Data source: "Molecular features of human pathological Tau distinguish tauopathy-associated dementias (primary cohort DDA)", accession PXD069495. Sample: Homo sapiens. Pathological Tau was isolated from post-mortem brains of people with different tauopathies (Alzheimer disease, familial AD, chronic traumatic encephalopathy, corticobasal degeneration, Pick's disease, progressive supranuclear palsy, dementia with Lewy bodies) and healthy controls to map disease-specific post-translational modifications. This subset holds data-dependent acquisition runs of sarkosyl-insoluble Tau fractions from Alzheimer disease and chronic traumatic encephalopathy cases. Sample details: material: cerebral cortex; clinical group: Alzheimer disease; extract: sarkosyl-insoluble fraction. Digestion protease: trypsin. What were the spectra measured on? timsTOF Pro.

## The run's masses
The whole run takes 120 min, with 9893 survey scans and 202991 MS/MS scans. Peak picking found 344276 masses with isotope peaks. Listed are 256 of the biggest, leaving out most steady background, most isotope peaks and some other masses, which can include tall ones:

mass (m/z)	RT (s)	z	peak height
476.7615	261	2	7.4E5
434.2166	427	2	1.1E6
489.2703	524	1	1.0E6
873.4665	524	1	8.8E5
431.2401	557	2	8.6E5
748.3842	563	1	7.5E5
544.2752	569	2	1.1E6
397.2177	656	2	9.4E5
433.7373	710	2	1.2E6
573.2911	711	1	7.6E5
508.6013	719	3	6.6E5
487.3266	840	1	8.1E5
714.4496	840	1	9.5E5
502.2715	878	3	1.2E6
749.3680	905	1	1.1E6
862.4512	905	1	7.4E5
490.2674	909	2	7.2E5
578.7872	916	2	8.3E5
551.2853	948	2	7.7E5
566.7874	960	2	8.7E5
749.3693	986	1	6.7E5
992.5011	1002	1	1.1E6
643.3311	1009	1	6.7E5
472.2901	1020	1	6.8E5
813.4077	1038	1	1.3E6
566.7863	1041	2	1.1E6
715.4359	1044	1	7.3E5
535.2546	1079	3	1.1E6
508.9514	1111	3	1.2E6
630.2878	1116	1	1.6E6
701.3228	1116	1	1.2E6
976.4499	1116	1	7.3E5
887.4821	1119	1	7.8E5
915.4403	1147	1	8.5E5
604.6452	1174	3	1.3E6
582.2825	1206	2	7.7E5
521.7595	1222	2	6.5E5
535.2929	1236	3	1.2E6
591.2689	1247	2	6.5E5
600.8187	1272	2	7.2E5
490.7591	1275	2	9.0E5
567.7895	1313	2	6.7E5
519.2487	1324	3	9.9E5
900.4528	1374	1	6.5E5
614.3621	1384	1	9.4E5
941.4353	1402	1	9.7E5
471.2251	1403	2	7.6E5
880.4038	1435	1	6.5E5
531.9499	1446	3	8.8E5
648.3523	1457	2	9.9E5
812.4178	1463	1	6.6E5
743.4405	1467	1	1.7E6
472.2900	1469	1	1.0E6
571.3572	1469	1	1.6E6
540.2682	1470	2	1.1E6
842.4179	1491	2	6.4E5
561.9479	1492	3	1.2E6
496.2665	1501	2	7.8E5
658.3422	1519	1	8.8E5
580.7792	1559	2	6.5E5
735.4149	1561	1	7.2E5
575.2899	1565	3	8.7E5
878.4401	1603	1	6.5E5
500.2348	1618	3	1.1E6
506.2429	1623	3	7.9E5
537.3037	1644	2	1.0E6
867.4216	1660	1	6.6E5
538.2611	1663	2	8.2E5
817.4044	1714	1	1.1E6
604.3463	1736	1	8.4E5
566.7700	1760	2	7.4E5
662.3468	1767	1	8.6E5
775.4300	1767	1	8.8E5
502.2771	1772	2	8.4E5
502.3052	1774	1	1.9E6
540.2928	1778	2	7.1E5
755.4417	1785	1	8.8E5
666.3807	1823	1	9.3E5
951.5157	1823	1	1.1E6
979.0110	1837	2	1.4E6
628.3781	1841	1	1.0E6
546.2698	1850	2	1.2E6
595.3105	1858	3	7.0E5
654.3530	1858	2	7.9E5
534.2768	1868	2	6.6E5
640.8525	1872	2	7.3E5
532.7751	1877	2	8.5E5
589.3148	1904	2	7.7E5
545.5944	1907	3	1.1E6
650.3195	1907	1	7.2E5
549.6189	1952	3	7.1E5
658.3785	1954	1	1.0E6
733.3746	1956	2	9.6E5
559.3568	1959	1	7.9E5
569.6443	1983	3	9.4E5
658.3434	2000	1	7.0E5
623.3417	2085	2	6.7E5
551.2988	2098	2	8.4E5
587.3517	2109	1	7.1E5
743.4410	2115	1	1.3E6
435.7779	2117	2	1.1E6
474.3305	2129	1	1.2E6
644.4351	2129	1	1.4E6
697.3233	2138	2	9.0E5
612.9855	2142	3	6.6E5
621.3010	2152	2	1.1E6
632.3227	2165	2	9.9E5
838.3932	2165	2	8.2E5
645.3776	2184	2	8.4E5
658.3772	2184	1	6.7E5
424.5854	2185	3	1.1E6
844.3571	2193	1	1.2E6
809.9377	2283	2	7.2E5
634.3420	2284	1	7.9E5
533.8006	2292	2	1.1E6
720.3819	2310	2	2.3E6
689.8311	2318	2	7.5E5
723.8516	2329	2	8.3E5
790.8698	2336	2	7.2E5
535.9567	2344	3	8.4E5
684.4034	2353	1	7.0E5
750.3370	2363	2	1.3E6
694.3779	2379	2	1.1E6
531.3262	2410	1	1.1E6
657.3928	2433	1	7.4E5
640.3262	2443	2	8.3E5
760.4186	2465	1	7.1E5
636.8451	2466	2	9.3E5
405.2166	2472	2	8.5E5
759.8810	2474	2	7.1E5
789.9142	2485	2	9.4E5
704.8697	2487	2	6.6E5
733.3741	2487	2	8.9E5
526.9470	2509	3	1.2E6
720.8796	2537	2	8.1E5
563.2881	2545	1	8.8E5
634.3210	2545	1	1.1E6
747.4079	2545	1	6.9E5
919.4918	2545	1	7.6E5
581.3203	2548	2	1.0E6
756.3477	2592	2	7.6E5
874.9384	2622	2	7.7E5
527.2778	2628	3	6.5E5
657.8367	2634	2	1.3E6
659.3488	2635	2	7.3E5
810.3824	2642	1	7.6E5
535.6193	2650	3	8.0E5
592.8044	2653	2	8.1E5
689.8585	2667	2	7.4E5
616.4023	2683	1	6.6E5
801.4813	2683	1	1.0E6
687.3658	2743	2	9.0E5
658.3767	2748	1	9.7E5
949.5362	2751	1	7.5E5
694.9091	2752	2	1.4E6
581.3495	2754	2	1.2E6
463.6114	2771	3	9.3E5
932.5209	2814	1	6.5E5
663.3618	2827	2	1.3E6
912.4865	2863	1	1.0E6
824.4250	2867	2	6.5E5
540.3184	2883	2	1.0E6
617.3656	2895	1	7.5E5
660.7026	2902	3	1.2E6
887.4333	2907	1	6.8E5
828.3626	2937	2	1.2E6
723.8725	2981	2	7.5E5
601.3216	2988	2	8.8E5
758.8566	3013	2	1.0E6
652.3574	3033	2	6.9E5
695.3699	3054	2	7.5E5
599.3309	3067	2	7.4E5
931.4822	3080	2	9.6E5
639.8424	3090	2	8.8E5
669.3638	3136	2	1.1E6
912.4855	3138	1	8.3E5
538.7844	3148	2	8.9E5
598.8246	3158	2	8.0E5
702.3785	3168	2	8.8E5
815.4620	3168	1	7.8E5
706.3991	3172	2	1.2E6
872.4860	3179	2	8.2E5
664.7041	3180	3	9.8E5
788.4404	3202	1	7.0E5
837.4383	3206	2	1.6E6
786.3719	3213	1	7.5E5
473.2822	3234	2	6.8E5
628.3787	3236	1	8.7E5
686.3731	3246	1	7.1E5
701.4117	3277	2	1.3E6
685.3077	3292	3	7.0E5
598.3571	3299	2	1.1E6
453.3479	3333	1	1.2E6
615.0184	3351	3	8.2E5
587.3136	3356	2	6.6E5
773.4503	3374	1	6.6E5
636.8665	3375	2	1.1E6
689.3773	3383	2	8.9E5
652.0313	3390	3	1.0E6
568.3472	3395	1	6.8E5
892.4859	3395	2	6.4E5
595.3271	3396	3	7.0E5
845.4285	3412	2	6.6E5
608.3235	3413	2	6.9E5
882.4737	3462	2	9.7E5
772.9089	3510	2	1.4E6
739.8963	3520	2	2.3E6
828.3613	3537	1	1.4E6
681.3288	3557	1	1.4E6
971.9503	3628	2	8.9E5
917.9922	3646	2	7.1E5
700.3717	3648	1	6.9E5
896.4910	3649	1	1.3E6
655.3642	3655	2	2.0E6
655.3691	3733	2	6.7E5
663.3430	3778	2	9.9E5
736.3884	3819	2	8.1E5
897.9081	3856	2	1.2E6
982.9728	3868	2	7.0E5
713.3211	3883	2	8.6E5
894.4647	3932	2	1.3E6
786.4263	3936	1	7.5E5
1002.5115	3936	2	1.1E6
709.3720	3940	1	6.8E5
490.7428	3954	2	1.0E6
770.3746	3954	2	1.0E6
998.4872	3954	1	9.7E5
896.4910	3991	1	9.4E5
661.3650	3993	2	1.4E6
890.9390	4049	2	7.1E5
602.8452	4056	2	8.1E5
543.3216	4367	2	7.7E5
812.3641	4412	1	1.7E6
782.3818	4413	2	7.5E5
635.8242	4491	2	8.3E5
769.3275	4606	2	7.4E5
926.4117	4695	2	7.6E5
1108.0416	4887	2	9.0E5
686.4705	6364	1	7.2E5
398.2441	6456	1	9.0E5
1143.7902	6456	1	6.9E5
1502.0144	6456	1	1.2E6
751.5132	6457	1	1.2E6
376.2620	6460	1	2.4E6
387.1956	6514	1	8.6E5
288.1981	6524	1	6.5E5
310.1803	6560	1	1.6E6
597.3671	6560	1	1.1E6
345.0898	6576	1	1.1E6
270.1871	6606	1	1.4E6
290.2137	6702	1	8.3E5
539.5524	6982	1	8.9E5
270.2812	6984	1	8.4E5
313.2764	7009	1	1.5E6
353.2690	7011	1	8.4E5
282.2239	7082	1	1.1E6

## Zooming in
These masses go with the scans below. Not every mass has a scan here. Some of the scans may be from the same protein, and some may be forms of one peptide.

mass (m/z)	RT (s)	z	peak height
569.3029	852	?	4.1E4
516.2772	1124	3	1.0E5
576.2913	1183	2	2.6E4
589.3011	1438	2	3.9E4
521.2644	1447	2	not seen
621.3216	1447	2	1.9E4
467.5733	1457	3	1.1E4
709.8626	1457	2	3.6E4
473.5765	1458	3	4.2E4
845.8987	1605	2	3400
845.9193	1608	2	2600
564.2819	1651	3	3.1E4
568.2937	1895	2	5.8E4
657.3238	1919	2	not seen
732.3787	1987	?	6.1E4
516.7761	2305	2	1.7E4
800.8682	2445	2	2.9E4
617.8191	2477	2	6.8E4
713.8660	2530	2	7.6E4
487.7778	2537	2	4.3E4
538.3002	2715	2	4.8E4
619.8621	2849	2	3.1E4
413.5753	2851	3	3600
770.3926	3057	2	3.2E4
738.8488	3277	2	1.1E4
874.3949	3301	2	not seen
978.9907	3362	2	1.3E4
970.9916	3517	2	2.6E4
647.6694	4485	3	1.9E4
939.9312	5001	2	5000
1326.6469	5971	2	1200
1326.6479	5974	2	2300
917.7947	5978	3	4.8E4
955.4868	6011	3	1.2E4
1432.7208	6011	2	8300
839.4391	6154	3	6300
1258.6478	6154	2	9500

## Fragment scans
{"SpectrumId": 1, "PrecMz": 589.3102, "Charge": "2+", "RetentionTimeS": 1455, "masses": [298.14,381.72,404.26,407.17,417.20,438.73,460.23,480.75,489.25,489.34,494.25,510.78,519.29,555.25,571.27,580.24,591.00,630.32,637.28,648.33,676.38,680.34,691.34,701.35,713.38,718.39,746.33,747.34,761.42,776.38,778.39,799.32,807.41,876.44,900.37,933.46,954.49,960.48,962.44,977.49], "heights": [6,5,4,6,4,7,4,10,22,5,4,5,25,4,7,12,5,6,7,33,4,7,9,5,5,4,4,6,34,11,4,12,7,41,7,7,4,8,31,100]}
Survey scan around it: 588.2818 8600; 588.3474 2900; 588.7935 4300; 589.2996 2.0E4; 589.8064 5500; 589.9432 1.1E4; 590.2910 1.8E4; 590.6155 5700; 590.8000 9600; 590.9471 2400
What it could be:
  TVTDLEDTKR (confidence 99%)
Source protein: AP-2 complex subunit alpha-2 (AP2A2, O94973)
Identified fragments: 404.26 = y3, 519.29 = y4, 648.33 = y5, 761.42 = y6, 876.44 = y7, 438.73 = y7²⁺, 977.49 = y8, 489.25 = y8²⁺, 417.20 = b4, 630.32 = y5-H2O, 960.48 = y8-NH3

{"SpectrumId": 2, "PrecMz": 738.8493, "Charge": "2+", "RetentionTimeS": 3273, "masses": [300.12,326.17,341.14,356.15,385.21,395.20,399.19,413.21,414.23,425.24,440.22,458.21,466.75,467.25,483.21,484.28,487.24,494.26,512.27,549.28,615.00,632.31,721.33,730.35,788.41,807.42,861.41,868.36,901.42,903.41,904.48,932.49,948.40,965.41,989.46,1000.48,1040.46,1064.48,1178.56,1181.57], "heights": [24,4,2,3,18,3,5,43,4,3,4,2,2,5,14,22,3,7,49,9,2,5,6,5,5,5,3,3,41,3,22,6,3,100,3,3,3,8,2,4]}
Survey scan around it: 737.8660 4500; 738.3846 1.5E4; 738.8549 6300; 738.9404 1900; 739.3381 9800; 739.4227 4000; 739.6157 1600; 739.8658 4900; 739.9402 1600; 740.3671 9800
What it could be:
  SPDLVPM(+15.99)GDWTSR (confidence 98%)
Source protein: AP-2 complex subunit alpha-2 (AP2A2, O94973)
Identified fragments: 549.28 = y4, 721.33 = y6, 868.36 = y7, 965.41 = y8, 483.21 = y8²⁺, 1064.48 = y9, 300.12 = b3, 413.21 = b4, 512.27 = b5, 901.42 = y8-CH4SO, 948.40 = y8-NH3, 395.20 = b4-H2O, 494.26 = b5-H2O, 385.21 = a4, 484.28 = a5, 326.17 = internal PDL, 425.24 = internal PDLV

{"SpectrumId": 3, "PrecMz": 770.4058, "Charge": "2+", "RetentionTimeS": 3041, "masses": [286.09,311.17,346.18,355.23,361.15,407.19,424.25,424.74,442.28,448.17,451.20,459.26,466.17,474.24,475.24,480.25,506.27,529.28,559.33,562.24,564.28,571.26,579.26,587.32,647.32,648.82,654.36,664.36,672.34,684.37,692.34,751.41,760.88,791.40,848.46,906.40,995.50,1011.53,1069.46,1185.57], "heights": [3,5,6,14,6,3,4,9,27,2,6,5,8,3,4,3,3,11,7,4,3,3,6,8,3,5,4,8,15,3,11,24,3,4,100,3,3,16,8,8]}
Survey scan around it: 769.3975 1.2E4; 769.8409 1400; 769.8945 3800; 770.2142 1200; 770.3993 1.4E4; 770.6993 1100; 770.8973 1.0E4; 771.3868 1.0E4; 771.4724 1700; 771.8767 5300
What it could be:
  LLQC(+71.04)YPPPDPAVR (confidence 99%)
Source protein: AP-2 complex subunit alpha-2 (AP2A2, O94973)
Identified fragments: 442.28 = y4, 654.36 = y6, 751.41 = y7, 848.46 = y8, 424.74 = y8²⁺, 1011.53 = y9, 506.27 = y9²⁺, 1185.57 = y10, 355.23 = b3, 529.28 = b4, 692.34 = b5, 407.19 = internal PPPD, 466.17 = internal QC(+71.04)Y, 579.26 = internal LQC(+71.04)Y

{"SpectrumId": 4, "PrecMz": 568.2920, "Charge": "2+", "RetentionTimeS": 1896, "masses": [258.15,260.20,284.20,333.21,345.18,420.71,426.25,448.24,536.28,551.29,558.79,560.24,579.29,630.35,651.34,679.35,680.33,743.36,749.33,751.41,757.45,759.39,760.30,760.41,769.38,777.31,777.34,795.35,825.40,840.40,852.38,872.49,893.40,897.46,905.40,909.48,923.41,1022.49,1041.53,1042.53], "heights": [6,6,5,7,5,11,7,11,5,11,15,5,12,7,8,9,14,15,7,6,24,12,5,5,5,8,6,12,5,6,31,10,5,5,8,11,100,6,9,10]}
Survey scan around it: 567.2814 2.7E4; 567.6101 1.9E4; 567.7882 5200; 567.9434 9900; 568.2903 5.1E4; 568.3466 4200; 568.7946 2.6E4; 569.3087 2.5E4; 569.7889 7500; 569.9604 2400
What it could be:
  LVAGDTMDSVK (confidence 99%)
Source protein: AP-2 complex subunit alpha-2 (AP2A2, O94973)
Identified fragments: 333.21 = y3, 448.24 = y4, 579.29 = y5, 680.33 = y6, 795.35 = y7, 852.38 = y8, 923.41 = y9, 1022.49 = y10, 284.20 = b3, 777.34 = y7-H2O, 905.40 = y9-H2O

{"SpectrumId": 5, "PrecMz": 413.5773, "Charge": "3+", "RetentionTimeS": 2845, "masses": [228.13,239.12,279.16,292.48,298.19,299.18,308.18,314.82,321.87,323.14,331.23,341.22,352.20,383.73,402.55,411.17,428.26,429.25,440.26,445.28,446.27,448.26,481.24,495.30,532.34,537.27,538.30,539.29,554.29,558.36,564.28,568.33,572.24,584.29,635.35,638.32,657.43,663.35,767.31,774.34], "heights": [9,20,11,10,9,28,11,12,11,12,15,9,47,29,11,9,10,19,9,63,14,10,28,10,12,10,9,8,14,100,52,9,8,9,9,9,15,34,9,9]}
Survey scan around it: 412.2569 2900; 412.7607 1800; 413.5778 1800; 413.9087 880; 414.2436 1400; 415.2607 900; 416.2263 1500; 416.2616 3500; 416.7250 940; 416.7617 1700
What it could be:
  THIETVINALK (confidence 99%)
Source protein: AP-2 complex subunit alpha-2 (AP2A2, O94973)
Identified fragments: 331.23 = y3, 445.28 = y4, 558.36 = y5, 657.43 = y6, 239.12 = b2, 352.20 = b3, 481.24 = b4, 564.28 = b5-H2O, 663.35 = b6-H2O, 228.13 = internal IN

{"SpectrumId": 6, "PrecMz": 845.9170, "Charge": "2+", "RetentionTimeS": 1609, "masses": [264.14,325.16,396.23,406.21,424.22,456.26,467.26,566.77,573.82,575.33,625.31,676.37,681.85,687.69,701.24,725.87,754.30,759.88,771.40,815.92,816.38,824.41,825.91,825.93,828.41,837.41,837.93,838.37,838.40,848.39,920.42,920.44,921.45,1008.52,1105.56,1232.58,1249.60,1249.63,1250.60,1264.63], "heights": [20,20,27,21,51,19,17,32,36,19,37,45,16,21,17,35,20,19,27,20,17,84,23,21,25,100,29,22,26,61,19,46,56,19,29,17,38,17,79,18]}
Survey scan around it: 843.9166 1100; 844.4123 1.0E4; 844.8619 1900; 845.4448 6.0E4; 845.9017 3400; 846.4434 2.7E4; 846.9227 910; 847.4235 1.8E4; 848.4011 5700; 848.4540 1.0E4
What it could be:
  GPSTVTDLEDTKR(+0.98)DR (confidence 35%)
  GPSTVTDLEDTKRDR(+0.98) (confidence 5%)
Same sequence; the site is what is uncertain.
Source protein: AP-2 complex subunit alpha-2 (AP2A2, O94973), if the peptide is right
Identified fragments, taking the likeliest candidate: 575.33 = y4, 676.37 = y5, 920.44 = y7, 1249.60 = y10, 625.31 = y10²⁺, 771.40 = b8, 1232.58 = y10-NH3, 759.88 = y13-H2O²⁺, 325.16 = b4-H2O, 424.22 = b5-H2O, 837.41 = precursor-NH3²⁺

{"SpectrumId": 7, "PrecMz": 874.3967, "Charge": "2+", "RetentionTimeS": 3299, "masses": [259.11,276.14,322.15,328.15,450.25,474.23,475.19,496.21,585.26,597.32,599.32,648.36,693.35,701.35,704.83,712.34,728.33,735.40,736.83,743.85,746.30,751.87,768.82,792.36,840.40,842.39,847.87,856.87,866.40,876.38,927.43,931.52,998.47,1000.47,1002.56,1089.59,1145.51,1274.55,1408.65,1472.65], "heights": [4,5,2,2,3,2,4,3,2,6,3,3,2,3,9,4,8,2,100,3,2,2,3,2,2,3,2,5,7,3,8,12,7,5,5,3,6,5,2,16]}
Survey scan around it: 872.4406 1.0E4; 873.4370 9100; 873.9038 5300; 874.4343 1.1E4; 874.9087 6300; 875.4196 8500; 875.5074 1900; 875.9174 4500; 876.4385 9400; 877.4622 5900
What it could be:
  FQPTEM(+15.99)ASQDFFQR (confidence 99%)
Source protein: AP-2 complex subunit alpha-2 (AP2A2, O94973)
Identified fragments: 450.25 = y3, 597.32 = y4, 712.34 = y5, 840.40 = y6, 927.43 = y7, 998.47 = y8, 1145.51 = y9, 1274.55 = y10, 1472.65 = y12, 736.83 = y12²⁺, 276.14 = b2, 474.23 = b4, 1408.65 = y12-CH4SO, 704.83 = y12-CH4SO²⁺, 585.26 = b5-H2O, 842.39 = precursor-CH4SO²⁺, 328.15 = internal PTE, 475.19 = internal PTEM(+15.99)

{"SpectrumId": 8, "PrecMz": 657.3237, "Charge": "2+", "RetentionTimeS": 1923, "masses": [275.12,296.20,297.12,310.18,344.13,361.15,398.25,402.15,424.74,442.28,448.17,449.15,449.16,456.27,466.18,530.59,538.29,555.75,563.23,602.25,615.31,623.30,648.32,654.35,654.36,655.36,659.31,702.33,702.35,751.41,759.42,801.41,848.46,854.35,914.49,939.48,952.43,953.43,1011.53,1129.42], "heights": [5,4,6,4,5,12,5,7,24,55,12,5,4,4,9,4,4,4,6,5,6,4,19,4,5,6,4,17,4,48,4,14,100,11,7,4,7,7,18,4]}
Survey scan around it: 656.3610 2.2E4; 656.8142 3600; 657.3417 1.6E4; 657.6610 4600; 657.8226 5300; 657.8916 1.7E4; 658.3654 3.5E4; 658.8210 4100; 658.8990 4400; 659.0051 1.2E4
Relative to scan 3, the neutral mass is about 226.16 Da lighter. The peaks in common include scan 3's y4, y6, y7, y8, y8²⁺ and y9. Moved by the same mass: scan 3's b5 to 466.18 (b3 here).
What it could be:
  QC(+71.04)YPPPDPAVR (confidence 99%)
Source protein: AP-2 complex subunit alpha-2 (AP2A2, O94973)
Identified fragments: 442.28 = y4, 654.35 = y6, 751.41 = y7, 848.46 = y8, 424.74 = y8²⁺, 1011.53 = y9, 466.18 = b3, 563.23 = b4, 448.17 = b3-H2O, 449.15 = b3-NH3, 854.35 = b7-H2O, 275.12 = a2, 648.32 = precursor-H2O²⁺

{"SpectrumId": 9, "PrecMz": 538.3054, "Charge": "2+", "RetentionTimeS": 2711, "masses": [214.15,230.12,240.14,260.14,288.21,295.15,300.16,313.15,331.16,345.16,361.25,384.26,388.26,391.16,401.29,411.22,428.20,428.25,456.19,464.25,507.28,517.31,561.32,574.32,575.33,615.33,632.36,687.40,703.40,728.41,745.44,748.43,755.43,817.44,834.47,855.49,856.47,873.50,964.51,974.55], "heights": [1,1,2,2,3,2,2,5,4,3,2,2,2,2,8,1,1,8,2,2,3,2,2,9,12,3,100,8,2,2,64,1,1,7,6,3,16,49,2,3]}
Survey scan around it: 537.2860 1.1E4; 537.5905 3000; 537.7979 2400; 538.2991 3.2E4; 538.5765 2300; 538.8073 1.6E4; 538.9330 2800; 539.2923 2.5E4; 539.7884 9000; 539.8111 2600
What it could be:
  TTQIGC(+71.04)LLR (confidence 99%)
Source protein: AP-2 complex subunit alpha-2 (AP2A2, O94973)
Identified fragments: 288.21 = y2, 401.29 = y3, 575.33 = y4, 632.36 = y5, 745.44 = y6, 873.50 = y7, 974.55 = y8, 331.16 = b3, 384.26 = y3-NH3, 615.33 = y5-NH3, 856.47 = y7-NH3, 313.15 = b3-H2O, 230.12 = internal TQ, 345.16 = internal IGC(+71.04)
Probable second peptide in the scan: NEFLGELQK/2 at m/z 539.29, with 388.26 = y3, 391.16 = b3, 574.32 = y5, 687.40 = y6, 834.47 = y7

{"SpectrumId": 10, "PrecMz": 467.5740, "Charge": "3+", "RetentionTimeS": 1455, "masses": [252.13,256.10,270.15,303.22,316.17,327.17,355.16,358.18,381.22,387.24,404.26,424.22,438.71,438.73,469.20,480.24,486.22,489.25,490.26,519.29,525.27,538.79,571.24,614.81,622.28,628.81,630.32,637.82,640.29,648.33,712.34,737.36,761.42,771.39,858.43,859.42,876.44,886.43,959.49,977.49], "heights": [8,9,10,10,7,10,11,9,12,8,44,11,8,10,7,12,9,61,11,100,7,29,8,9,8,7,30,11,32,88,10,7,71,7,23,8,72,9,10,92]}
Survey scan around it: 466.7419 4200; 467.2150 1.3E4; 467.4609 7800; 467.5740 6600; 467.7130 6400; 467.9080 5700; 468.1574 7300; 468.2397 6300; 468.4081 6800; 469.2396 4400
Compared with scan 1, this peptide measures about 223.09 Da heavier. Shared peaks include that scan's y3, y4, y5, y6, y7, y7²⁺, y8 and y8²⁺. Moved by the same mass: that scan's b4 to 640.29 (b7 here).
What it could be:
  GPST(-18.01)VTDLEDTKR (confidence 50%)
  GPS(-18.01)TVTDLEDTKR (confidence 35%)
Same sequence; the site is what is uncertain.
Source protein: AP-2 complex subunit alpha-2 (AP2A2, O94973)
Identified fragments, taking the likeliest candidate: 303.22 = y2, 404.26 = y3, 519.29 = y4, 648.33 = y5, 761.42 = y6, 381.22 = y6²⁺, 876.44 = y7, 438.73 = y7²⁺, 977.49 = y8, 489.25 = y8²⁺, 538.79 = y9²⁺, 424.22 = b5, 525.27 = b6, 640.29 = b7, 387.24 = y3-NH3, 630.32 = y5-H2O, 858.43 = y7-H2O, 859.42 = y7-NH3, 959.49 = y8-H2O, 480.24 = y8-H2O²⁺, 614.81 = y11-H2O²⁺, 622.28 = b7-H2O, 252.13 = internal ST(-18.01)V-H2O, 270.15 = internal ST(-18.01)V

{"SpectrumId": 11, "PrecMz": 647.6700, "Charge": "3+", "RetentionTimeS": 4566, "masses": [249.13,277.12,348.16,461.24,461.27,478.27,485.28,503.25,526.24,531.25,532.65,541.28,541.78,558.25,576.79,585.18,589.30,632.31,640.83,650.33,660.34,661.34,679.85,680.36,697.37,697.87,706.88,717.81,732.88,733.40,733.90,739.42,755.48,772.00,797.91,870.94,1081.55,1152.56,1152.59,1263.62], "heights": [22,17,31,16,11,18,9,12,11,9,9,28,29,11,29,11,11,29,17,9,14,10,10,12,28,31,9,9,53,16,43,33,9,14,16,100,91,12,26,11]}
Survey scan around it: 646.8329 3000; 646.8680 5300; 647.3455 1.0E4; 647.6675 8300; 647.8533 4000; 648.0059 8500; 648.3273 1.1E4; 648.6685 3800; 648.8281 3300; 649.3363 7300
What it could be:
  TVFEALQAPAC(+71.04)HENLVK (confidence 90%)
Source protein: AP-2 complex subunit alpha-2 (AP2A2, O94973)
Identified fragments: 739.42 = y6, 1081.55 = y9, 541.28 = y9²⁺, 1152.59 = y10, 576.79 = y10²⁺, 640.83 = y11²⁺, 697.37 = y12²⁺, 732.88 = y13²⁺, 870.94 = y15²⁺, 1263.62 = y11-NH3, 632.31 = y11-NH3²⁺, 249.13 = internal FE-CO, 277.12 = internal FE, 348.16 = internal FEA, 461.24 = internal FEAL, 541.78 = y9²⁺ M+1, 697.87 = y12²⁺ M+1

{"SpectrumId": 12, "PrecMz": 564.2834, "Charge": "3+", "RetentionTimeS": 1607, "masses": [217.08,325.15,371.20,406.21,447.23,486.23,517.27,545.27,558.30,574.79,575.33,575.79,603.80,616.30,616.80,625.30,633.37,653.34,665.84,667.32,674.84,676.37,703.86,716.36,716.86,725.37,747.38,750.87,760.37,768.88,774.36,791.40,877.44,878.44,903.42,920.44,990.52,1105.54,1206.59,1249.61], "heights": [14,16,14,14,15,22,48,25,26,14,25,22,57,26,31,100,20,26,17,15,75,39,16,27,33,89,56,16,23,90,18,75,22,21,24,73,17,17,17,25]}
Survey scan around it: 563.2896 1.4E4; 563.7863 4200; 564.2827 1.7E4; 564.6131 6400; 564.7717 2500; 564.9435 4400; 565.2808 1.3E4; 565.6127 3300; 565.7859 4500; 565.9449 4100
What it could be:
  GPSTVTDLEDTKR(+0.98)DR (confidence 80%)
  GPSTVTDLEDTKRDR(+0.98) (confidence 10%)
Same sequence; the site is what is uncertain.
Source protein: AP-2 complex subunit alpha-2 (AP2A2, O94973)
Identified fragments, taking the likeliest candidate: 447.23 = y3, 575.33 = y4, 676.37 = y5, 791.40 = y6, 920.44 = y7, 517.27 = y8²⁺, 574.79 = y9²⁺, 1249.61 = y10, 625.30 = y10²⁺, 674.84 = y11²⁺, 725.37 = y12²⁺, 768.88 = y13²⁺, 545.27 = y14³⁺, 558.30 = y4-NH3, 903.42 = y7-NH3, 616.30 = y10-H2O²⁺, 616.80 = y10-NH3²⁺, 665.84 = y11-H2O²⁺, 716.36 = y12-H2O²⁺, 716.86 = y12-NH3²⁺, 760.37 = y13-NH3²⁺, 325.15 = b4-H2O, 217.08 = internal TD

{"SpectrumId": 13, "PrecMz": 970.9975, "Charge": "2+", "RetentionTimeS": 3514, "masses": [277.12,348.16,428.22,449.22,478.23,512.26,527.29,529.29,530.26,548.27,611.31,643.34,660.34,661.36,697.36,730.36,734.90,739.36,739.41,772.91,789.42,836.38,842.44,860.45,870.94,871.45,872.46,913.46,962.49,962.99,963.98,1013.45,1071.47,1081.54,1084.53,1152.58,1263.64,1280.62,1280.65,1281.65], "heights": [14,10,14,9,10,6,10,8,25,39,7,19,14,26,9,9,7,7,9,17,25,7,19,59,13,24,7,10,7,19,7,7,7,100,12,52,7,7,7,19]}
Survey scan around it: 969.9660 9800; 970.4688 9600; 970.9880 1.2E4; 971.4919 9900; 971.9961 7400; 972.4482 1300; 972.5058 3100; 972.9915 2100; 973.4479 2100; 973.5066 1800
The same neutral mass as scan 11, in a different charge state, but 18 min earlier. Shared peaks include scan 11's y6, y9, y10, y12²⁺ and y15²⁺.
What it could be:
  TVFEALQAPAC(+71.04)HENLVK (confidence 90%)
Source protein: AP-2 complex subunit alpha-2 (AP2A2, O94973)
Identified fragments: 739.41 = y6, 913.46 = y7, 1081.54 = y9, 1152.58 = y10, 1280.65 = y11, 697.36 = y12²⁺, 870.94 = y15²⁺, 548.27 = b5, 661.36 = b6, 789.42 = b7, 860.45 = b8, 530.26 = b5-H2O, 643.34 = b6-H2O, 842.44 = b8-H2O, 962.49 = precursor-NH3²⁺, 348.16 = internal FEA, 871.45 = y15²⁺ M+1

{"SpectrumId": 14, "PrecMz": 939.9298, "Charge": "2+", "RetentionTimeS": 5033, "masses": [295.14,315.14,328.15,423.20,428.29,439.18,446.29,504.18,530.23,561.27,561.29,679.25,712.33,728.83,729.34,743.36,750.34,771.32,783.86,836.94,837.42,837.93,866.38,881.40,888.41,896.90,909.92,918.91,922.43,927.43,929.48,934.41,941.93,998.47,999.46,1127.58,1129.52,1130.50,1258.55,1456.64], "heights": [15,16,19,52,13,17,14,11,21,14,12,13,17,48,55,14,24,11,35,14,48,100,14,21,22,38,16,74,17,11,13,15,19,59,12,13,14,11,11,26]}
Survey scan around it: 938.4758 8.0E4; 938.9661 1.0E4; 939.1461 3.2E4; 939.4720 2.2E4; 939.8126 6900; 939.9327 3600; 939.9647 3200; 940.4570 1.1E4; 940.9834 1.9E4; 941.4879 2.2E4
Against scan 7, the neutral mass is about 131.07 Da heavier. The peaks in common include that scan's y5, y7 and y8.
What it could be:
  FFQPTEMASQDFFQR (confidence 99%)
Source protein: AP-2 complex subunit alpha-2 (AP2A2, O94973)
Identified fragments: 712.33 = y5, 927.43 = y7, 998.47 = y8, 1129.52 = y9, 1258.55 = y10, 1456.64 = y12, 728.83 = y12²⁺, 866.38 = y14²⁺, 295.14 = b2, 423.20 = b3, 750.34 = b6, 881.40 = b7, 783.86 = y13-H2O²⁺, 934.41 = b8-H2O, 328.15 = internal PTE

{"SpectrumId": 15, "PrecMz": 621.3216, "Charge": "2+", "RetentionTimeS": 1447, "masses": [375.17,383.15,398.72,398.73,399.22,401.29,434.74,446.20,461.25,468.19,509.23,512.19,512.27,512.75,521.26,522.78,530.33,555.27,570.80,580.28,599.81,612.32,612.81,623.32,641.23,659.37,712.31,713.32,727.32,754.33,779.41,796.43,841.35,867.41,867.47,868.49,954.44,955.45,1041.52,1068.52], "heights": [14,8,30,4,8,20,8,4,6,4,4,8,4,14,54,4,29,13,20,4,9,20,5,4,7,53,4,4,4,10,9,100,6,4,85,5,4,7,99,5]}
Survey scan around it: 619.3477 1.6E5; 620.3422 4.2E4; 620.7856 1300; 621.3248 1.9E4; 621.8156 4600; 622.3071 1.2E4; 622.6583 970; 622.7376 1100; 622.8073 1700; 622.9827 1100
What it could be:
  TVC(+71.04)AHEELLR (confidence 99%)
Source protein: Microfibrillar-associated protein 2 (MFAP2, P55001)
Identified fragments: 401.29 = y3, 530.33 = y4, 659.37 = y5, 796.43 = y6, 398.72 = y6²⁺, 867.47 = y7, 1041.52 = y8, 521.26 = y8²⁺, 570.80 = y9²⁺, 375.17 = b3, 446.20 = b4, 712.31 = b6, 841.35 = b7, 954.44 = b8, 779.41 = y6-NH3, 512.75 = y8-NH3²⁺, 612.32 = precursor-H2O²⁺, 612.81 = precursor-NH3²⁺, 383.15 = internal C(+71.04)AH, 509.23 = internal HEEL, 512.19 = internal C(+71.04)AHE

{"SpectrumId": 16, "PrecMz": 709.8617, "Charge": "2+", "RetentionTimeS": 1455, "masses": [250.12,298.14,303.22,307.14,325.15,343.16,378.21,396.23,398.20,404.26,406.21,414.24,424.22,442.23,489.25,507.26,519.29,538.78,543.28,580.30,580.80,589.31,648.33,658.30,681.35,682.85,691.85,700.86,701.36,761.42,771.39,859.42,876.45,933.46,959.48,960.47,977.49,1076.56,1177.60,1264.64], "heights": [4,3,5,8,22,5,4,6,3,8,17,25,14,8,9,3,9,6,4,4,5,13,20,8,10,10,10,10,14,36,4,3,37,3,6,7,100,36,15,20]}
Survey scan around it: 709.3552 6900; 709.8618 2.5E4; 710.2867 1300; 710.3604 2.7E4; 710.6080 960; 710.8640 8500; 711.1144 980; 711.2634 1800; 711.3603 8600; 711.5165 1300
Against scan 1, this peptide measures about 241.10 Da heavier. The peaks in common include scan 1's y3, y4, y5, y6, y7, y8 and y8²⁺. Moved by the same mass: that scan's b4 to 658.30 (b7 here).
What it could be:
  GPSTVTDLEDTKR (confidence 99%)
Source protein: AP-2 complex subunit alpha-2 (AP2A2, O94973)
Identified fragments: 303.22 = y2, 404.26 = y3, 519.29 = y4, 648.33 = y5, 761.42 = y6, 876.45 = y7, 977.49 = y8, 489.25 = y8²⁺, 1076.56 = y9, 538.78 = y9²⁺, 1177.60 = y10, 589.31 = y10²⁺, 1264.64 = y11, 681.35 = y12²⁺, 343.16 = b4, 442.23 = b5, 543.28 = b6, 658.30 = b7, 771.39 = b8, 859.42 = y7-NH3, 959.48 = y8-H2O, 960.47 = y8-NH3, 580.30 = y10-H2O²⁺, 580.80 = y10-NH3²⁺, 325.15 = b4-H2O, 424.22 = b5-H2O, 414.24 = a5, 700.86 = precursor-H2O²⁺, 701.36 = precursor-NH3²⁺

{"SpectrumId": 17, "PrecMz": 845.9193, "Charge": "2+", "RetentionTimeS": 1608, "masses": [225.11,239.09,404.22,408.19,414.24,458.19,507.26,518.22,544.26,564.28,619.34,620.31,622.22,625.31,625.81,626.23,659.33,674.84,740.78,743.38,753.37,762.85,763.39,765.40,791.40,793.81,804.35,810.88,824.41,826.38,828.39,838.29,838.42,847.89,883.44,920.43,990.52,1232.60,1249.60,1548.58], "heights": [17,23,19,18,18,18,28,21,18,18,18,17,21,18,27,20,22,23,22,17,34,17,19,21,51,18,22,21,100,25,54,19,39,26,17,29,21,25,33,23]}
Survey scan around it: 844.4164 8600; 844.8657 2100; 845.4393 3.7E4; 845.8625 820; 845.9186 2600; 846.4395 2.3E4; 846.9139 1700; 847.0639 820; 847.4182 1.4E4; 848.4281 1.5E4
What it could be:
  GPSTVTDLEDTKR(+0.98)DR (confidence 20%)
  GPSTVTDLEDTKRDR(+0.98) (confidence 15%)
Same sequence; the site is what is uncertain.
Source protein: AP-2 complex subunit alpha-2 (AP2A2, O94973), if the peptide is right
Identified fragments, taking the likeliest candidate: 791.40 = y6, 920.43 = y7, 1249.60 = y10, 625.31 = y10²⁺, 674.84 = y11²⁺, 753.37 = b8-H2O, 625.81 = y10²⁺ M+1

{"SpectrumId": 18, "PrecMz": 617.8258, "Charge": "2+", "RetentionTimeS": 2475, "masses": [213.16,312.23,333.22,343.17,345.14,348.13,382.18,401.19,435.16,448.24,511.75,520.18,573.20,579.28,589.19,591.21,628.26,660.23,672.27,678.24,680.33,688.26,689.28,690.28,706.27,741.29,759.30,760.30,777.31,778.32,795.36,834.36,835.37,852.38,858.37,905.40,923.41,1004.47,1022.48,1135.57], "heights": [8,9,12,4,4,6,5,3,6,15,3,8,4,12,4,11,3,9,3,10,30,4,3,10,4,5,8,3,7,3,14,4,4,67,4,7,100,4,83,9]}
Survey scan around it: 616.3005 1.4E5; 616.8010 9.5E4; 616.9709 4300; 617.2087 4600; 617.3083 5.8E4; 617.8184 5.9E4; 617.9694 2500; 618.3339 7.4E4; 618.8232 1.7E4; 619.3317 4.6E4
Against scan 4, this peptide measures about 99.07 Da heavier. The peaks in common include that scan's y3, y4, y5, y6, y7, y8, y9 and y10.
What it could be:
  VLVAGDTMDSVK (confidence 99%)
Source protein: AP-2 complex subunit alpha-2 (AP2A2, O94973)
Identified fragments: 333.22 = y3, 448.24 = y4, 579.28 = y5, 680.33 = y6, 795.36 = y7, 852.38 = y8, 923.41 = y9, 1022.48 = y10, 511.75 = y10²⁺, 1135.57 = y11, 213.16 = b2, 312.23 = b3, 778.32 = y7-NH3, 834.36 = y8-H2O, 905.40 = y9-H2O, 1004.47 = y10-H2O, 345.14 = internal AGDT, 348.13 = internal DTM

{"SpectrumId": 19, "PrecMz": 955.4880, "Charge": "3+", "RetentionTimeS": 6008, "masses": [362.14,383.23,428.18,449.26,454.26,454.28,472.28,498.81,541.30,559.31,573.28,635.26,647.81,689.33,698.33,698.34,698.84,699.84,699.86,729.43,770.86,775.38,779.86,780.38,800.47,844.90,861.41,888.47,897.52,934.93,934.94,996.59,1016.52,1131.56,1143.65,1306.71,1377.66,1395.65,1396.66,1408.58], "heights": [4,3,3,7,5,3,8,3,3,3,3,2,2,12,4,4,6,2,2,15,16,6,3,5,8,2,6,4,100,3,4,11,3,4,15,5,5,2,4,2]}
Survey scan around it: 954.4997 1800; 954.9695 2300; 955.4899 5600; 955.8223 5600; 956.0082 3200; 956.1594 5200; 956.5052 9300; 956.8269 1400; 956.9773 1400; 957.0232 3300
What it could be:
  IVTSASTDLQDYTYYFVPAPWLSVK (confidence 99%)
Source protein: AP-2 complex subunit alpha-2 (AP2A2, O94973)
Identified fragments: 729.43 = y6, 800.47 = y7, 897.52 = y8, 449.26 = y8²⁺, 996.59 = y9, 1143.65 = y10, 1306.71 = y11, 472.28 = b5, 559.31 = b6, 775.38 = b8, 888.47 = b9, 1016.52 = b10, 1131.56 = b11, 1395.65 = b13, 383.23 = b4-H2O, 454.26 = b5-H2O, 541.30 = b6-H2O, 1377.66 = b13-H2O, 428.18 = internal YTY, 1396.66 = b13 M+1

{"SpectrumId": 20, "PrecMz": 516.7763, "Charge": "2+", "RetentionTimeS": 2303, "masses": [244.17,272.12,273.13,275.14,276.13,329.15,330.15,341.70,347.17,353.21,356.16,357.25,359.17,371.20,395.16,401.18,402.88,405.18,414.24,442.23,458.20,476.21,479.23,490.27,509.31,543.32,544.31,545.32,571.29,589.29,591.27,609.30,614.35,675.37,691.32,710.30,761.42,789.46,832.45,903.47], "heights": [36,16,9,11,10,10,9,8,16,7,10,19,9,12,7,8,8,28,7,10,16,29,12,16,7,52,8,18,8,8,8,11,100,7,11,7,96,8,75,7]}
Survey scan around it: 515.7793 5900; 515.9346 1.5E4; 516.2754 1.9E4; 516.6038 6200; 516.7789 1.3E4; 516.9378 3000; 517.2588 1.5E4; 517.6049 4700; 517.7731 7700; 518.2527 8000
What it could be:
  AEAFAGEIPK (confidence 99%)
Source protein: AP-2 complex subunit alpha-2 (AP2A2, O94973)
Identified fragments: 244.17 = y2, 357.25 = y3, 543.32 = y5, 614.35 = y6, 761.42 = y7, 832.45 = y8, 272.12 = b3, 401.18 = b4-H2O, 347.17 = internal AFAG, 371.20 = internal AGEI, 405.18 = internal FAGE

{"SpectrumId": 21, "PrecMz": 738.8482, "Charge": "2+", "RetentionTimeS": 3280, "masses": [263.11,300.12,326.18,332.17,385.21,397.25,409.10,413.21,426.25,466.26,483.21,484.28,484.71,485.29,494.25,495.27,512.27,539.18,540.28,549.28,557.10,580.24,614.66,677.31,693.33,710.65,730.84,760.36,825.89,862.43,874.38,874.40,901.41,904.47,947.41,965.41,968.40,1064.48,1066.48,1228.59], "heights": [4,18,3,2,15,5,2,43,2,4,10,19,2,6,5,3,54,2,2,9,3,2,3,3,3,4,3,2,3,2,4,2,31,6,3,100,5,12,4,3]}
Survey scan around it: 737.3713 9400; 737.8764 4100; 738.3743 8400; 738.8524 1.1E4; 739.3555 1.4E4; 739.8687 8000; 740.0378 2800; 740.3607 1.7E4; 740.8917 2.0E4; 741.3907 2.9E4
Same precursor as scan 2 and at about the same time. The peaks in common include that scan's b3, b4, b5, y4, y8, y8²⁺ and y9.
What it could be:
  SPDLVPM(+15.99)GDWTSR (confidence 70%)
  SPDLVP(+15.99)MGDWTSR (confidence 5%)
Same sequence; the site is what is uncertain.
Source protein: AP-2 complex subunit alpha-2 (AP2A2, O94973), if the peptide is right
Identified fragments, taking the likeliest candidate: 549.28 = y4, 965.41 = y8, 483.21 = y8²⁺, 1064.48 = y9, 300.12 = b3, 413.21 = b4, 512.27 = b5, 947.41 = y8-H2O, 385.21 = a4, 484.28 = a5

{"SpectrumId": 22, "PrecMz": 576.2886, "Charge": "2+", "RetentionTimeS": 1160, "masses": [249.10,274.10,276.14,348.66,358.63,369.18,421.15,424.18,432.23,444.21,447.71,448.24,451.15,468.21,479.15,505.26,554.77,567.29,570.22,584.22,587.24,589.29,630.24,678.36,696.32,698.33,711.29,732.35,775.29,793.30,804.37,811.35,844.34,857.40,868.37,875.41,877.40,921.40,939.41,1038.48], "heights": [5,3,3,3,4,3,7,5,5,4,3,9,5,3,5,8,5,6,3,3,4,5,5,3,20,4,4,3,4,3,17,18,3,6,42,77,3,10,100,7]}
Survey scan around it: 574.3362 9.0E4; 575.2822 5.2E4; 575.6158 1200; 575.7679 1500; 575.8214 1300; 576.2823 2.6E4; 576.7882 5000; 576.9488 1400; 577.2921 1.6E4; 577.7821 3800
Relative to scan 4, the neutral mass is about 15.99 Da heavier. The peaks in common include that scan's y4. Moved by the same mass: scan 4's y6 to 696.32, y7 to 811.35, y8 to 868.37, y9 to 939.41, y10 to 1038.48.
What it could be:
  LVAGDTM(+15.99)DSVK (confidence 99%)
Source protein: AP-2 complex subunit alpha-2 (AP2A2, O94973)
Identified fragments: 448.24 = y4, 696.32 = y6, 348.66 = y6²⁺, 811.35 = y7, 868.37 = y8, 939.41 = y9, 1038.48 = y10, 804.37 = y8-CH4SO, 875.41 = y9-CH4SO, 921.40 = y9-H2O, 451.15 = internal TM(+15.99)DS, 479.15 = internal DTM(+15.99)D

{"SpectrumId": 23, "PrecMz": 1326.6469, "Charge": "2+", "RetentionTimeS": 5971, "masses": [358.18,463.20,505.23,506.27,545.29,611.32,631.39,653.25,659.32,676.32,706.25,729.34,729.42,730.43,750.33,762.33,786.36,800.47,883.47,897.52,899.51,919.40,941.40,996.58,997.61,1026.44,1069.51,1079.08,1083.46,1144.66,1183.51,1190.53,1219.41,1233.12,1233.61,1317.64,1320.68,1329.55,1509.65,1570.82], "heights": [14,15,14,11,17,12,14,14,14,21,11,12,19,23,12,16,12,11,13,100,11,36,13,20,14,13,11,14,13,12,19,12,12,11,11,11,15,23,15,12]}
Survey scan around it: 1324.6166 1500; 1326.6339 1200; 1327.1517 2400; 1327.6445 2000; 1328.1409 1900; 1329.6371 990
Compared with scan 19, the neutral mass is about 212.16 Da lighter. Recurring here: scan 19's y6, y7, y8 and y9. Shifted by that mass: scan 19's b9 to 676.32 (b7 here), b11 to 919.40 (b9 here), b13 to 1183.51 (b11 here).
What it could be:
  TSASTDLQDYTYYFVPAPWLSVK (confidence 90%)
Source protein: AP-2 complex subunit alpha-2 (AP2A2, O94973)
Identified fragments: 729.42 = y6, 800.47 = y7, 897.52 = y8, 996.58 = y9, 1570.82 = y13, 676.32 = b7, 919.40 = b9, 1183.51 = b11, 1509.65 = b13, 786.36 = b8-H2O, 1329.55 = b12-NH3, 1317.64 = precursor-H2O²⁺

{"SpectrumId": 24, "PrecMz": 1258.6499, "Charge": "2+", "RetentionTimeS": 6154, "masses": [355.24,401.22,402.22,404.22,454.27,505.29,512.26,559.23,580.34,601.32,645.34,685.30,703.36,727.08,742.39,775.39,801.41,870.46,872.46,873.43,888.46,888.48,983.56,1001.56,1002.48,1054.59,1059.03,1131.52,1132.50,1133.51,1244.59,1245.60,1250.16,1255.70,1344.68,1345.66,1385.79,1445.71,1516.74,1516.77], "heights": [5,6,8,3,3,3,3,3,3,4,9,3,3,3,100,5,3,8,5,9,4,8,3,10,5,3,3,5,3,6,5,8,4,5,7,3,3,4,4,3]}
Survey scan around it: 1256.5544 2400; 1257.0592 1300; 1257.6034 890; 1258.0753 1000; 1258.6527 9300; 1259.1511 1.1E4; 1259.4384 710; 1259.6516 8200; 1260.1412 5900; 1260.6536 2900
What it could be:
  LSTVASTDILATVLEEMPPFPER (confidence 90%)
Source protein: AP-2 complex subunit alpha-2 (AP2A2, O94973)
Identified fragments: 401.22 = y3, 645.34 = y5, 742.39 = y6, 873.43 = y7, 1002.48 = y8, 1131.52 = y9, 1244.59 = y10, 775.39 = b8, 888.46 = b9, 1001.56 = b10, 1385.79 = b14, 454.27 = b5-H2O, 870.46 = b9-H2O, 983.56 = b10-H2O, 1054.59 = b11-H2O, 1250.16 = precursor-NH3²⁺

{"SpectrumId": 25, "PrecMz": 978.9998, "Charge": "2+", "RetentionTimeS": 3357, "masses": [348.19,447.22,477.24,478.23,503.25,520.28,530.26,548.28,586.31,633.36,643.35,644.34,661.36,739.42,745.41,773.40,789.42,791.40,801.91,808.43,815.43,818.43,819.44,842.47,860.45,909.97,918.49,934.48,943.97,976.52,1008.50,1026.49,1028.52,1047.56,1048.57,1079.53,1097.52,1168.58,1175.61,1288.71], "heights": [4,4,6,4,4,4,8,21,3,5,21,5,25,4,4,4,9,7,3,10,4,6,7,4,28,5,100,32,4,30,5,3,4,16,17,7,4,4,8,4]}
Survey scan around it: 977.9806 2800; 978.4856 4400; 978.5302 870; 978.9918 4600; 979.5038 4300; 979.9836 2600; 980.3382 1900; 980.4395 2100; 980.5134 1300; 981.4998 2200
What it could be:
  TVFEALQAP(+15.99)AC(+71.04)HENLVK (confidence 35%)
Source protein: AP-2 complex subunit alpha-2 (AP2A2, O94973), if the peptide is right
Identified fragments: 739.42 = y6, 1097.52 = y9, 1168.58 = y10, 348.19 = b3, 477.24 = b4, 548.28 = b5, 661.36 = b6, 789.42 = b7, 860.45 = b8, 1079.53 = y9-H2O, 530.26 = b5-H2O, 643.35 = b6-H2O, 520.28 = a5, 633.36 = a6, 447.22 = internal VFEA

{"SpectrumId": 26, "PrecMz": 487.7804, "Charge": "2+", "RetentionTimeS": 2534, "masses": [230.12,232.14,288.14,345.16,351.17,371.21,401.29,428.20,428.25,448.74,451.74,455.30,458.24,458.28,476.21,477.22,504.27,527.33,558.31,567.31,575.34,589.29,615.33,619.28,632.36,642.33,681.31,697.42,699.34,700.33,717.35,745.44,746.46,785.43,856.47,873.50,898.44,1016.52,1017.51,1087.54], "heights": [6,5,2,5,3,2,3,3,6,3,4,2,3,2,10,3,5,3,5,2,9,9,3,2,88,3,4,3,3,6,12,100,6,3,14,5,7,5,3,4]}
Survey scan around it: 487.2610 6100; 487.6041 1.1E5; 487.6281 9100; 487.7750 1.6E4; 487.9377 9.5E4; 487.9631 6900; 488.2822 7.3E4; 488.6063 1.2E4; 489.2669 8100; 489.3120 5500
Relative to scan 9, the neutral mass is about 101.05 Da lighter. Shared peaks include scan 9's y3, y4, y5, y6 and y7. Moved by the same mass: that scan's b3 to 230.12 (b2 here).
What it could be:
  TQIGC(+71.04)LLR (confidence 99%)
Source protein: AP-2 complex subunit alpha-2 (AP2A2, O94973)
Identified fragments: 401.29 = y3, 575.34 = y4, 632.36 = y5, 745.44 = y6, 873.50 = y7, 230.12 = b2, 558.31 = y4-NH3, 615.33 = y5-NH3, 856.47 = y7-NH3, 288.14 = internal C(+71.04)L, 345.16 = internal IGC(+71.04), 458.24 = internal IGC(+71.04)L

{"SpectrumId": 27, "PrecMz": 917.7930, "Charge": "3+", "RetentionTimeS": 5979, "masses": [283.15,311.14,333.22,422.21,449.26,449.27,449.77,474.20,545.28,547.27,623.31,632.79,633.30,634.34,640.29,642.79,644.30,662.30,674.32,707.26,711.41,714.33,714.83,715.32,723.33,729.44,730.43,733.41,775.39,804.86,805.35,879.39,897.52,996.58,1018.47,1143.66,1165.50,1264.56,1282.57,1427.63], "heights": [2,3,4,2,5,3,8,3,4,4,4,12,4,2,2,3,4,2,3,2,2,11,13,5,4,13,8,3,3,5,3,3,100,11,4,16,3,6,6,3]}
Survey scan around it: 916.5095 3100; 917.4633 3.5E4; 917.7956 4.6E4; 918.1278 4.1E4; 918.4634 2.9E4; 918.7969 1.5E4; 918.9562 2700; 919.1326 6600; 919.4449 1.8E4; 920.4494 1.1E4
Against scan 23, the neutral mass is about 99.08 Da heavier. Recurring here: that scan's y8 and y9. Shifted by that mass: scan 23's b7 to 775.39 (b8 here), b9 to 1018.47 (b10 here), b11 to 1282.57 (b12 here).
What it could be:
  VTSASTDLQDYTYYFVPAPWLSVK (confidence 90%)
Source protein: AP-2 complex subunit alpha-2 (AP2A2, O94973)
Identified fragments: 333.22 = y3, 729.44 = y6, 897.52 = y8, 449.26 = y8²⁺, 996.58 = y9, 1143.66 = y10, 547.27 = b6, 662.30 = b7, 775.39 = b8, 1018.47 = b10, 1282.57 = b12, 711.41 = y6-H2O, 644.30 = b7-H2O, 1264.56 = b12-H2O, 1427.63 = b13-H2O, 311.14 = internal YF

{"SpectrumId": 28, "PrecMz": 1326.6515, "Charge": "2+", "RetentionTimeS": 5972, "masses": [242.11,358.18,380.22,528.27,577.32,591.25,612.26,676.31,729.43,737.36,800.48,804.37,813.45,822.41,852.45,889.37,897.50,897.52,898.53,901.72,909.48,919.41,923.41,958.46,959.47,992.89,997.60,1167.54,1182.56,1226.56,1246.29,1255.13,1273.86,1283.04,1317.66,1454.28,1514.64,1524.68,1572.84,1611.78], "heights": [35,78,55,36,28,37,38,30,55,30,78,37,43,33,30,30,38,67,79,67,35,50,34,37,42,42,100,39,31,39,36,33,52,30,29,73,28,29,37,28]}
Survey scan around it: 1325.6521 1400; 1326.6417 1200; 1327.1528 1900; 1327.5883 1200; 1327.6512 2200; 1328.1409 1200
Same precursor as scan 23 and at about the same time. Recurring here: scan 23's b7, b9, y6, y7 and y8.
What it could be:
  TSASTDLQDYTYYFVPAPWLSVK (confidence 90%)
Source protein: AP-2 complex subunit alpha-2 (AP2A2, O94973)
Identified fragments: 729.43 = y6, 800.48 = y7, 897.52 = y8, 676.31 = b7, 804.37 = b8, 919.41 = b9, 242.11 = b3-H2O, 1317.66 = precursor-H2O²⁺, 591.25 = internal YTYY

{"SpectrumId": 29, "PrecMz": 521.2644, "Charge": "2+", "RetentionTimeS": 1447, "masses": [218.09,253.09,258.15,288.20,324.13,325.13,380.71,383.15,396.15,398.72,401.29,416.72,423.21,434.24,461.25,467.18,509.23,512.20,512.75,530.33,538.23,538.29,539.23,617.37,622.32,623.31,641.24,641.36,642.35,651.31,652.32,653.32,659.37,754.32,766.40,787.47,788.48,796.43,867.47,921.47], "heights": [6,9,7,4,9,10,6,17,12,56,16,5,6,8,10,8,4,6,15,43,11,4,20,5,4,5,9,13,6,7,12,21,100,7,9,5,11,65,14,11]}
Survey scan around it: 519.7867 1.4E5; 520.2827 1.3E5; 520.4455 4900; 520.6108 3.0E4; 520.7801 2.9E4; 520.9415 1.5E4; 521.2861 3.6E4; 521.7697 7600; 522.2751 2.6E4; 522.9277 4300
Relative to scan 15, this peptide measures about 200.11 Da lighter. Recurring here: scan 15's y3, y4, y5, y6, y6²⁺ and y7. Moved by the same mass: that scan's b6 to 512.20 (b4 here), b7 to 641.24 (b5 here), b8 to 754.32 (b6 here).
What it could be:
  C(+71.04)AHEELLR (confidence 99%)
Source protein: Microfibrillar-associated protein 2 (MFAP2, P55001)
Identified fragments: 288.20 = y2, 401.29 = y3, 530.33 = y4, 659.37 = y5, 796.43 = y6, 398.72 = y6²⁺, 867.47 = y7, 434.24 = y7²⁺, 383.15 = b3, 512.20 = b4, 641.24 = b5, 754.32 = b6, 641.36 = y5-H2O, 642.35 = y5-NH3, 218.09 = a2, 512.75 = precursor-NH3²⁺, 396.15 = internal HEE, 509.23 = internal HEEL

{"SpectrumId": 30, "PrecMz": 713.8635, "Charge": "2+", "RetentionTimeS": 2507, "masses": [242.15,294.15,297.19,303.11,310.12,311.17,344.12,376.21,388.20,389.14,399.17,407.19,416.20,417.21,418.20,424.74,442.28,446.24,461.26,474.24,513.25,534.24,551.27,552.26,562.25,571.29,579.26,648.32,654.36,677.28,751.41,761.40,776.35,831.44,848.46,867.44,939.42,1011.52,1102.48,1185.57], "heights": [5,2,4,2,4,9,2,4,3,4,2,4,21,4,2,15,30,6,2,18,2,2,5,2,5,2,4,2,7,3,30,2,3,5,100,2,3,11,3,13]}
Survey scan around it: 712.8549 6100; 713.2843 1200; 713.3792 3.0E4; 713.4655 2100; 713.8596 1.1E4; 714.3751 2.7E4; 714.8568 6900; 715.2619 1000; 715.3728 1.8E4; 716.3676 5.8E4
Against scan 8, this peptide measures about 113.08 Da heavier. The peaks in common include that scan's y4, y6, y7, y8, y8²⁺ and y9. Shifted by that mass: scan 8's b3 to 579.26 (b4 here).
What it could be:
  LQC(+71.04)YPPPDPAVR (confidence 99%)
Source protein: AP-2 complex subunit alpha-2 (AP2A2, O94973)
Identified fragments: 442.28 = y4, 654.36 = y6, 751.41 = y7, 376.21 = y7²⁺, 848.46 = y8, 424.74 = y8²⁺, 1011.52 = y9, 1185.57 = y10, 242.15 = b2, 416.20 = b3, 579.26 = b4, 831.44 = y8-NH3, 648.32 = y11-H2O²⁺, 399.17 = b3-NH3, 388.20 = a3, 551.27 = a4, 407.19 = internal PPPD

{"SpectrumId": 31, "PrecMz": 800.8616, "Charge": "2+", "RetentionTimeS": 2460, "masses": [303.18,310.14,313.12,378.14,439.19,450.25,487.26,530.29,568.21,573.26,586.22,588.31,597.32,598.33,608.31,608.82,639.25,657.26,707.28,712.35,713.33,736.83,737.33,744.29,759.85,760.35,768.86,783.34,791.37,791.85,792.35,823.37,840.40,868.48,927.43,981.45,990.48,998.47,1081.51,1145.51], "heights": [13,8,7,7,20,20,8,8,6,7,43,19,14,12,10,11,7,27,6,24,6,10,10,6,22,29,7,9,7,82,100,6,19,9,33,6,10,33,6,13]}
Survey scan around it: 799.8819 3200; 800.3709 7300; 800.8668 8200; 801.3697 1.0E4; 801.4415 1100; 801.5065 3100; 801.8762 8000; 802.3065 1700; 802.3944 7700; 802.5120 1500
Relative to scan 7, the neutral mass is about 147.07 Da lighter. Shared peaks include scan 7's y3, y4, y5, y6, y7, y8, y9 and y12²⁺.
What it could be:
  QPTEM(+15.99)ASQDFFQR (confidence 99%)
Source protein: AP-2 complex subunit alpha-2 (AP2A2, O94973)
Identified fragments: 303.18 = y2, 450.25 = y3, 597.32 = y4, 712.35 = y5, 840.40 = y6, 927.43 = y7, 998.47 = y8, 1145.51 = y9, 573.26 = y9²⁺, 736.83 = y12²⁺, 823.37 = y6-NH3, 981.45 = y8-NH3, 1081.51 = y9-CH4SO, 310.14 = b3-NH3, 439.19 = b4-NH3, 586.22 = b5-NH3, 657.26 = b6-NH3, 744.29 = b7-NH3, 768.86 = precursor-CH4SO²⁺, 791.85 = precursor-H2O²⁺, 792.35 = precursor-NH3²⁺, 378.14 = internal TEM(+15.99), 737.33 = y12²⁺ M+1

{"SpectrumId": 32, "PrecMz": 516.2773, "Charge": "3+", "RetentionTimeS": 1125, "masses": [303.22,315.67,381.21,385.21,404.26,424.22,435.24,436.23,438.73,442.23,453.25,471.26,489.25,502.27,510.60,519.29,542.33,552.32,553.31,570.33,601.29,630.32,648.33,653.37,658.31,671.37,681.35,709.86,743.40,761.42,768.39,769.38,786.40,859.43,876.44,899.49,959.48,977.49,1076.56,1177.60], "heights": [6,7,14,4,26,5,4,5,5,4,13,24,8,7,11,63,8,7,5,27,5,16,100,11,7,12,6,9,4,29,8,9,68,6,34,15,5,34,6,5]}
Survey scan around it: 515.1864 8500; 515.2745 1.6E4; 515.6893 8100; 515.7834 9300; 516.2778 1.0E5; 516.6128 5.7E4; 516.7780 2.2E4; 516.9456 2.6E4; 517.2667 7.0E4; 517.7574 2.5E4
Against scan 16, this peptide measures about 128.10 Da heavier. The peaks in common include scan 16's y5, y6, y7, y8, y8²⁺, y9, y10 and y12²⁺. Moved by the same mass: scan 16's b4 to 471.26 (b5 here), b5 to 570.33 (b6 here), b6 to 671.37 (b7 here), b7 to 786.40 (b8 here), b8 to 899.49 (b9 here).
What it could be:
  KGPSTVTDLEDTKR (confidence 99%)
Source protein: AP-2 complex subunit alpha-2 (AP2A2, O94973)
Identified fragments: 303.22 = y2, 404.26 = y3, 519.29 = y4, 648.33 = y5, 761.42 = y6, 381.21 = y6²⁺, 876.44 = y7, 438.73 = y7²⁺, 977.49 = y8, 489.25 = y8²⁺, 1076.56 = y9, 1177.60 = y10, 681.35 = y12²⁺, 709.86 = y13²⁺, 471.26 = b5, 570.33 = b6, 671.37 = b7, 786.40 = b8, 899.49 = b9, 502.27 = y4-NH3, 630.32 = y5-H2O, 315.67 = y5-H2O²⁺, 743.40 = y6-H2O, 959.48 = y8-H2O, 453.25 = b5-H2O, 552.32 = b6-H2O, 653.37 = b7-H2O, 768.39 = b8-H2O, 769.38 = b8-NH3, 542.33 = a6, 510.60 = precursor-NH3³⁺, 385.21 = internal PSTV, 601.29 = internal PSTVTD

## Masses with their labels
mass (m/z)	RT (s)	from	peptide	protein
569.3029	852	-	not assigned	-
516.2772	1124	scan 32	KGPSTVTDLEDTKR	AP2A2
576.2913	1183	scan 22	LVAGDTM(+15.99)DSVK	AP2A2
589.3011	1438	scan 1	TVTDLEDTKR	AP2A2
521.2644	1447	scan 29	C(+71.04)AHEELLR	MFAP2
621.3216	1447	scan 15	TVC(+71.04)AHEELLR	MFAP2
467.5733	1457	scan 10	GPST(-18.01)VTDLEDTKR (site uncertain)	AP2A2
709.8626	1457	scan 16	GPSTVTDLEDTKR	AP2A2
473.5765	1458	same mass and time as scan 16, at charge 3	GPSTVTDLEDTKR	AP2A2
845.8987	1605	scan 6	GPSTVTDLEDTKR(+0.98)DR (only a guess)	AP2A2, if the peptide is right
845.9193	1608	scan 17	GPSTVTDLEDTKR(+0.98)DR (only a guess)	AP2A2, if the peptide is right
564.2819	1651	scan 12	GPSTVTDLEDTKR(+0.98)DR (site uncertain)	AP2A2
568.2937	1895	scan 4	LVAGDTMDSVK	AP2A2
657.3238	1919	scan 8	QC(+71.04)YPPPDPAVR	AP2A2
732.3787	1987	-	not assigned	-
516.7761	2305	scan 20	AEAFAGEIPK	AP2A2
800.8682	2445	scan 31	QPTEM(+15.99)ASQDFFQR	AP2A2
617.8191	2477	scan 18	VLVAGDTMDSVK	AP2A2
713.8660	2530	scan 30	LQC(+71.04)YPPPDPAVR	AP2A2
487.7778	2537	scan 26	TQIGC(+71.04)LLR	AP2A2
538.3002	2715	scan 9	TTQIGC(+71.04)LLR	AP2A2
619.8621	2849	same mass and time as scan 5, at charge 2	THIETVINALK	AP2A2
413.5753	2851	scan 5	THIETVINALK	AP2A2
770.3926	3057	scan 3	LLQC(+71.04)YPPPDPAVR	AP2A2
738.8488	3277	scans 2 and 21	SPDLVPM(+15.99)GDWTSR	AP2A2
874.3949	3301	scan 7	FQPTEM(+15.99)ASQDFFQR	AP2A2
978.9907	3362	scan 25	TVFEALQAP(+15.99)AC(+71.04)HENLVK (only a guess)	AP2A2, if the peptide is right
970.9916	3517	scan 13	TVFEALQAPAC(+71.04)HENLVK	AP2A2
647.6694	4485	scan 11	TVFEALQAPAC(+71.04)HENLVK	AP2A2
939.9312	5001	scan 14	FFQPTEMASQDFFQR	AP2A2
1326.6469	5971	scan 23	TSASTDLQDYTYYFVPAPWLSVK	AP2A2
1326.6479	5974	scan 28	TSASTDLQDYTYYFVPAPWLSVK	AP2A2
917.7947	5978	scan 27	VTSASTDLQDYTYYFVPAPWLSVK	AP2A2
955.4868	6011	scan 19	IVTSASTDLQDYTYYFVPAPWLSVK	AP2A2
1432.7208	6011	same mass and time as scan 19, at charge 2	IVTSASTDLQDYTYYFVPAPWLSVK	AP2A2
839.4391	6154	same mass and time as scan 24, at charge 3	LSTVASTDILATVLEEMPPFPER	AP2A2
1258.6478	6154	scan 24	LSTVASTDILATVLEEMPPFPER	AP2A2

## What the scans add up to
- Scans 1, 2, 3, 4, 5, 7, 8, 9, 10, 11, 12, 13, 14, 16, 18, 19, 20, 22, 23, 24, 26, 27, 28, 30, 31 and 32: 22 peptides of AP-2 complex subunit alpha-2 (AP2A2, O94973). These scans cover residues 144-165, 179-191, 236-260, 264-276, 367-377, 481-497, 585-607, 619-634, 826-840 and 898-906 of its 939 residues. Scans 6, 17, 21 and 25 may belong here too.
- Scans 15 and 29: 2 peptides of Microfibrillar-associated protein 2 (MFAP2, P55001). These scans cover residues 140-149 of its 183 residues.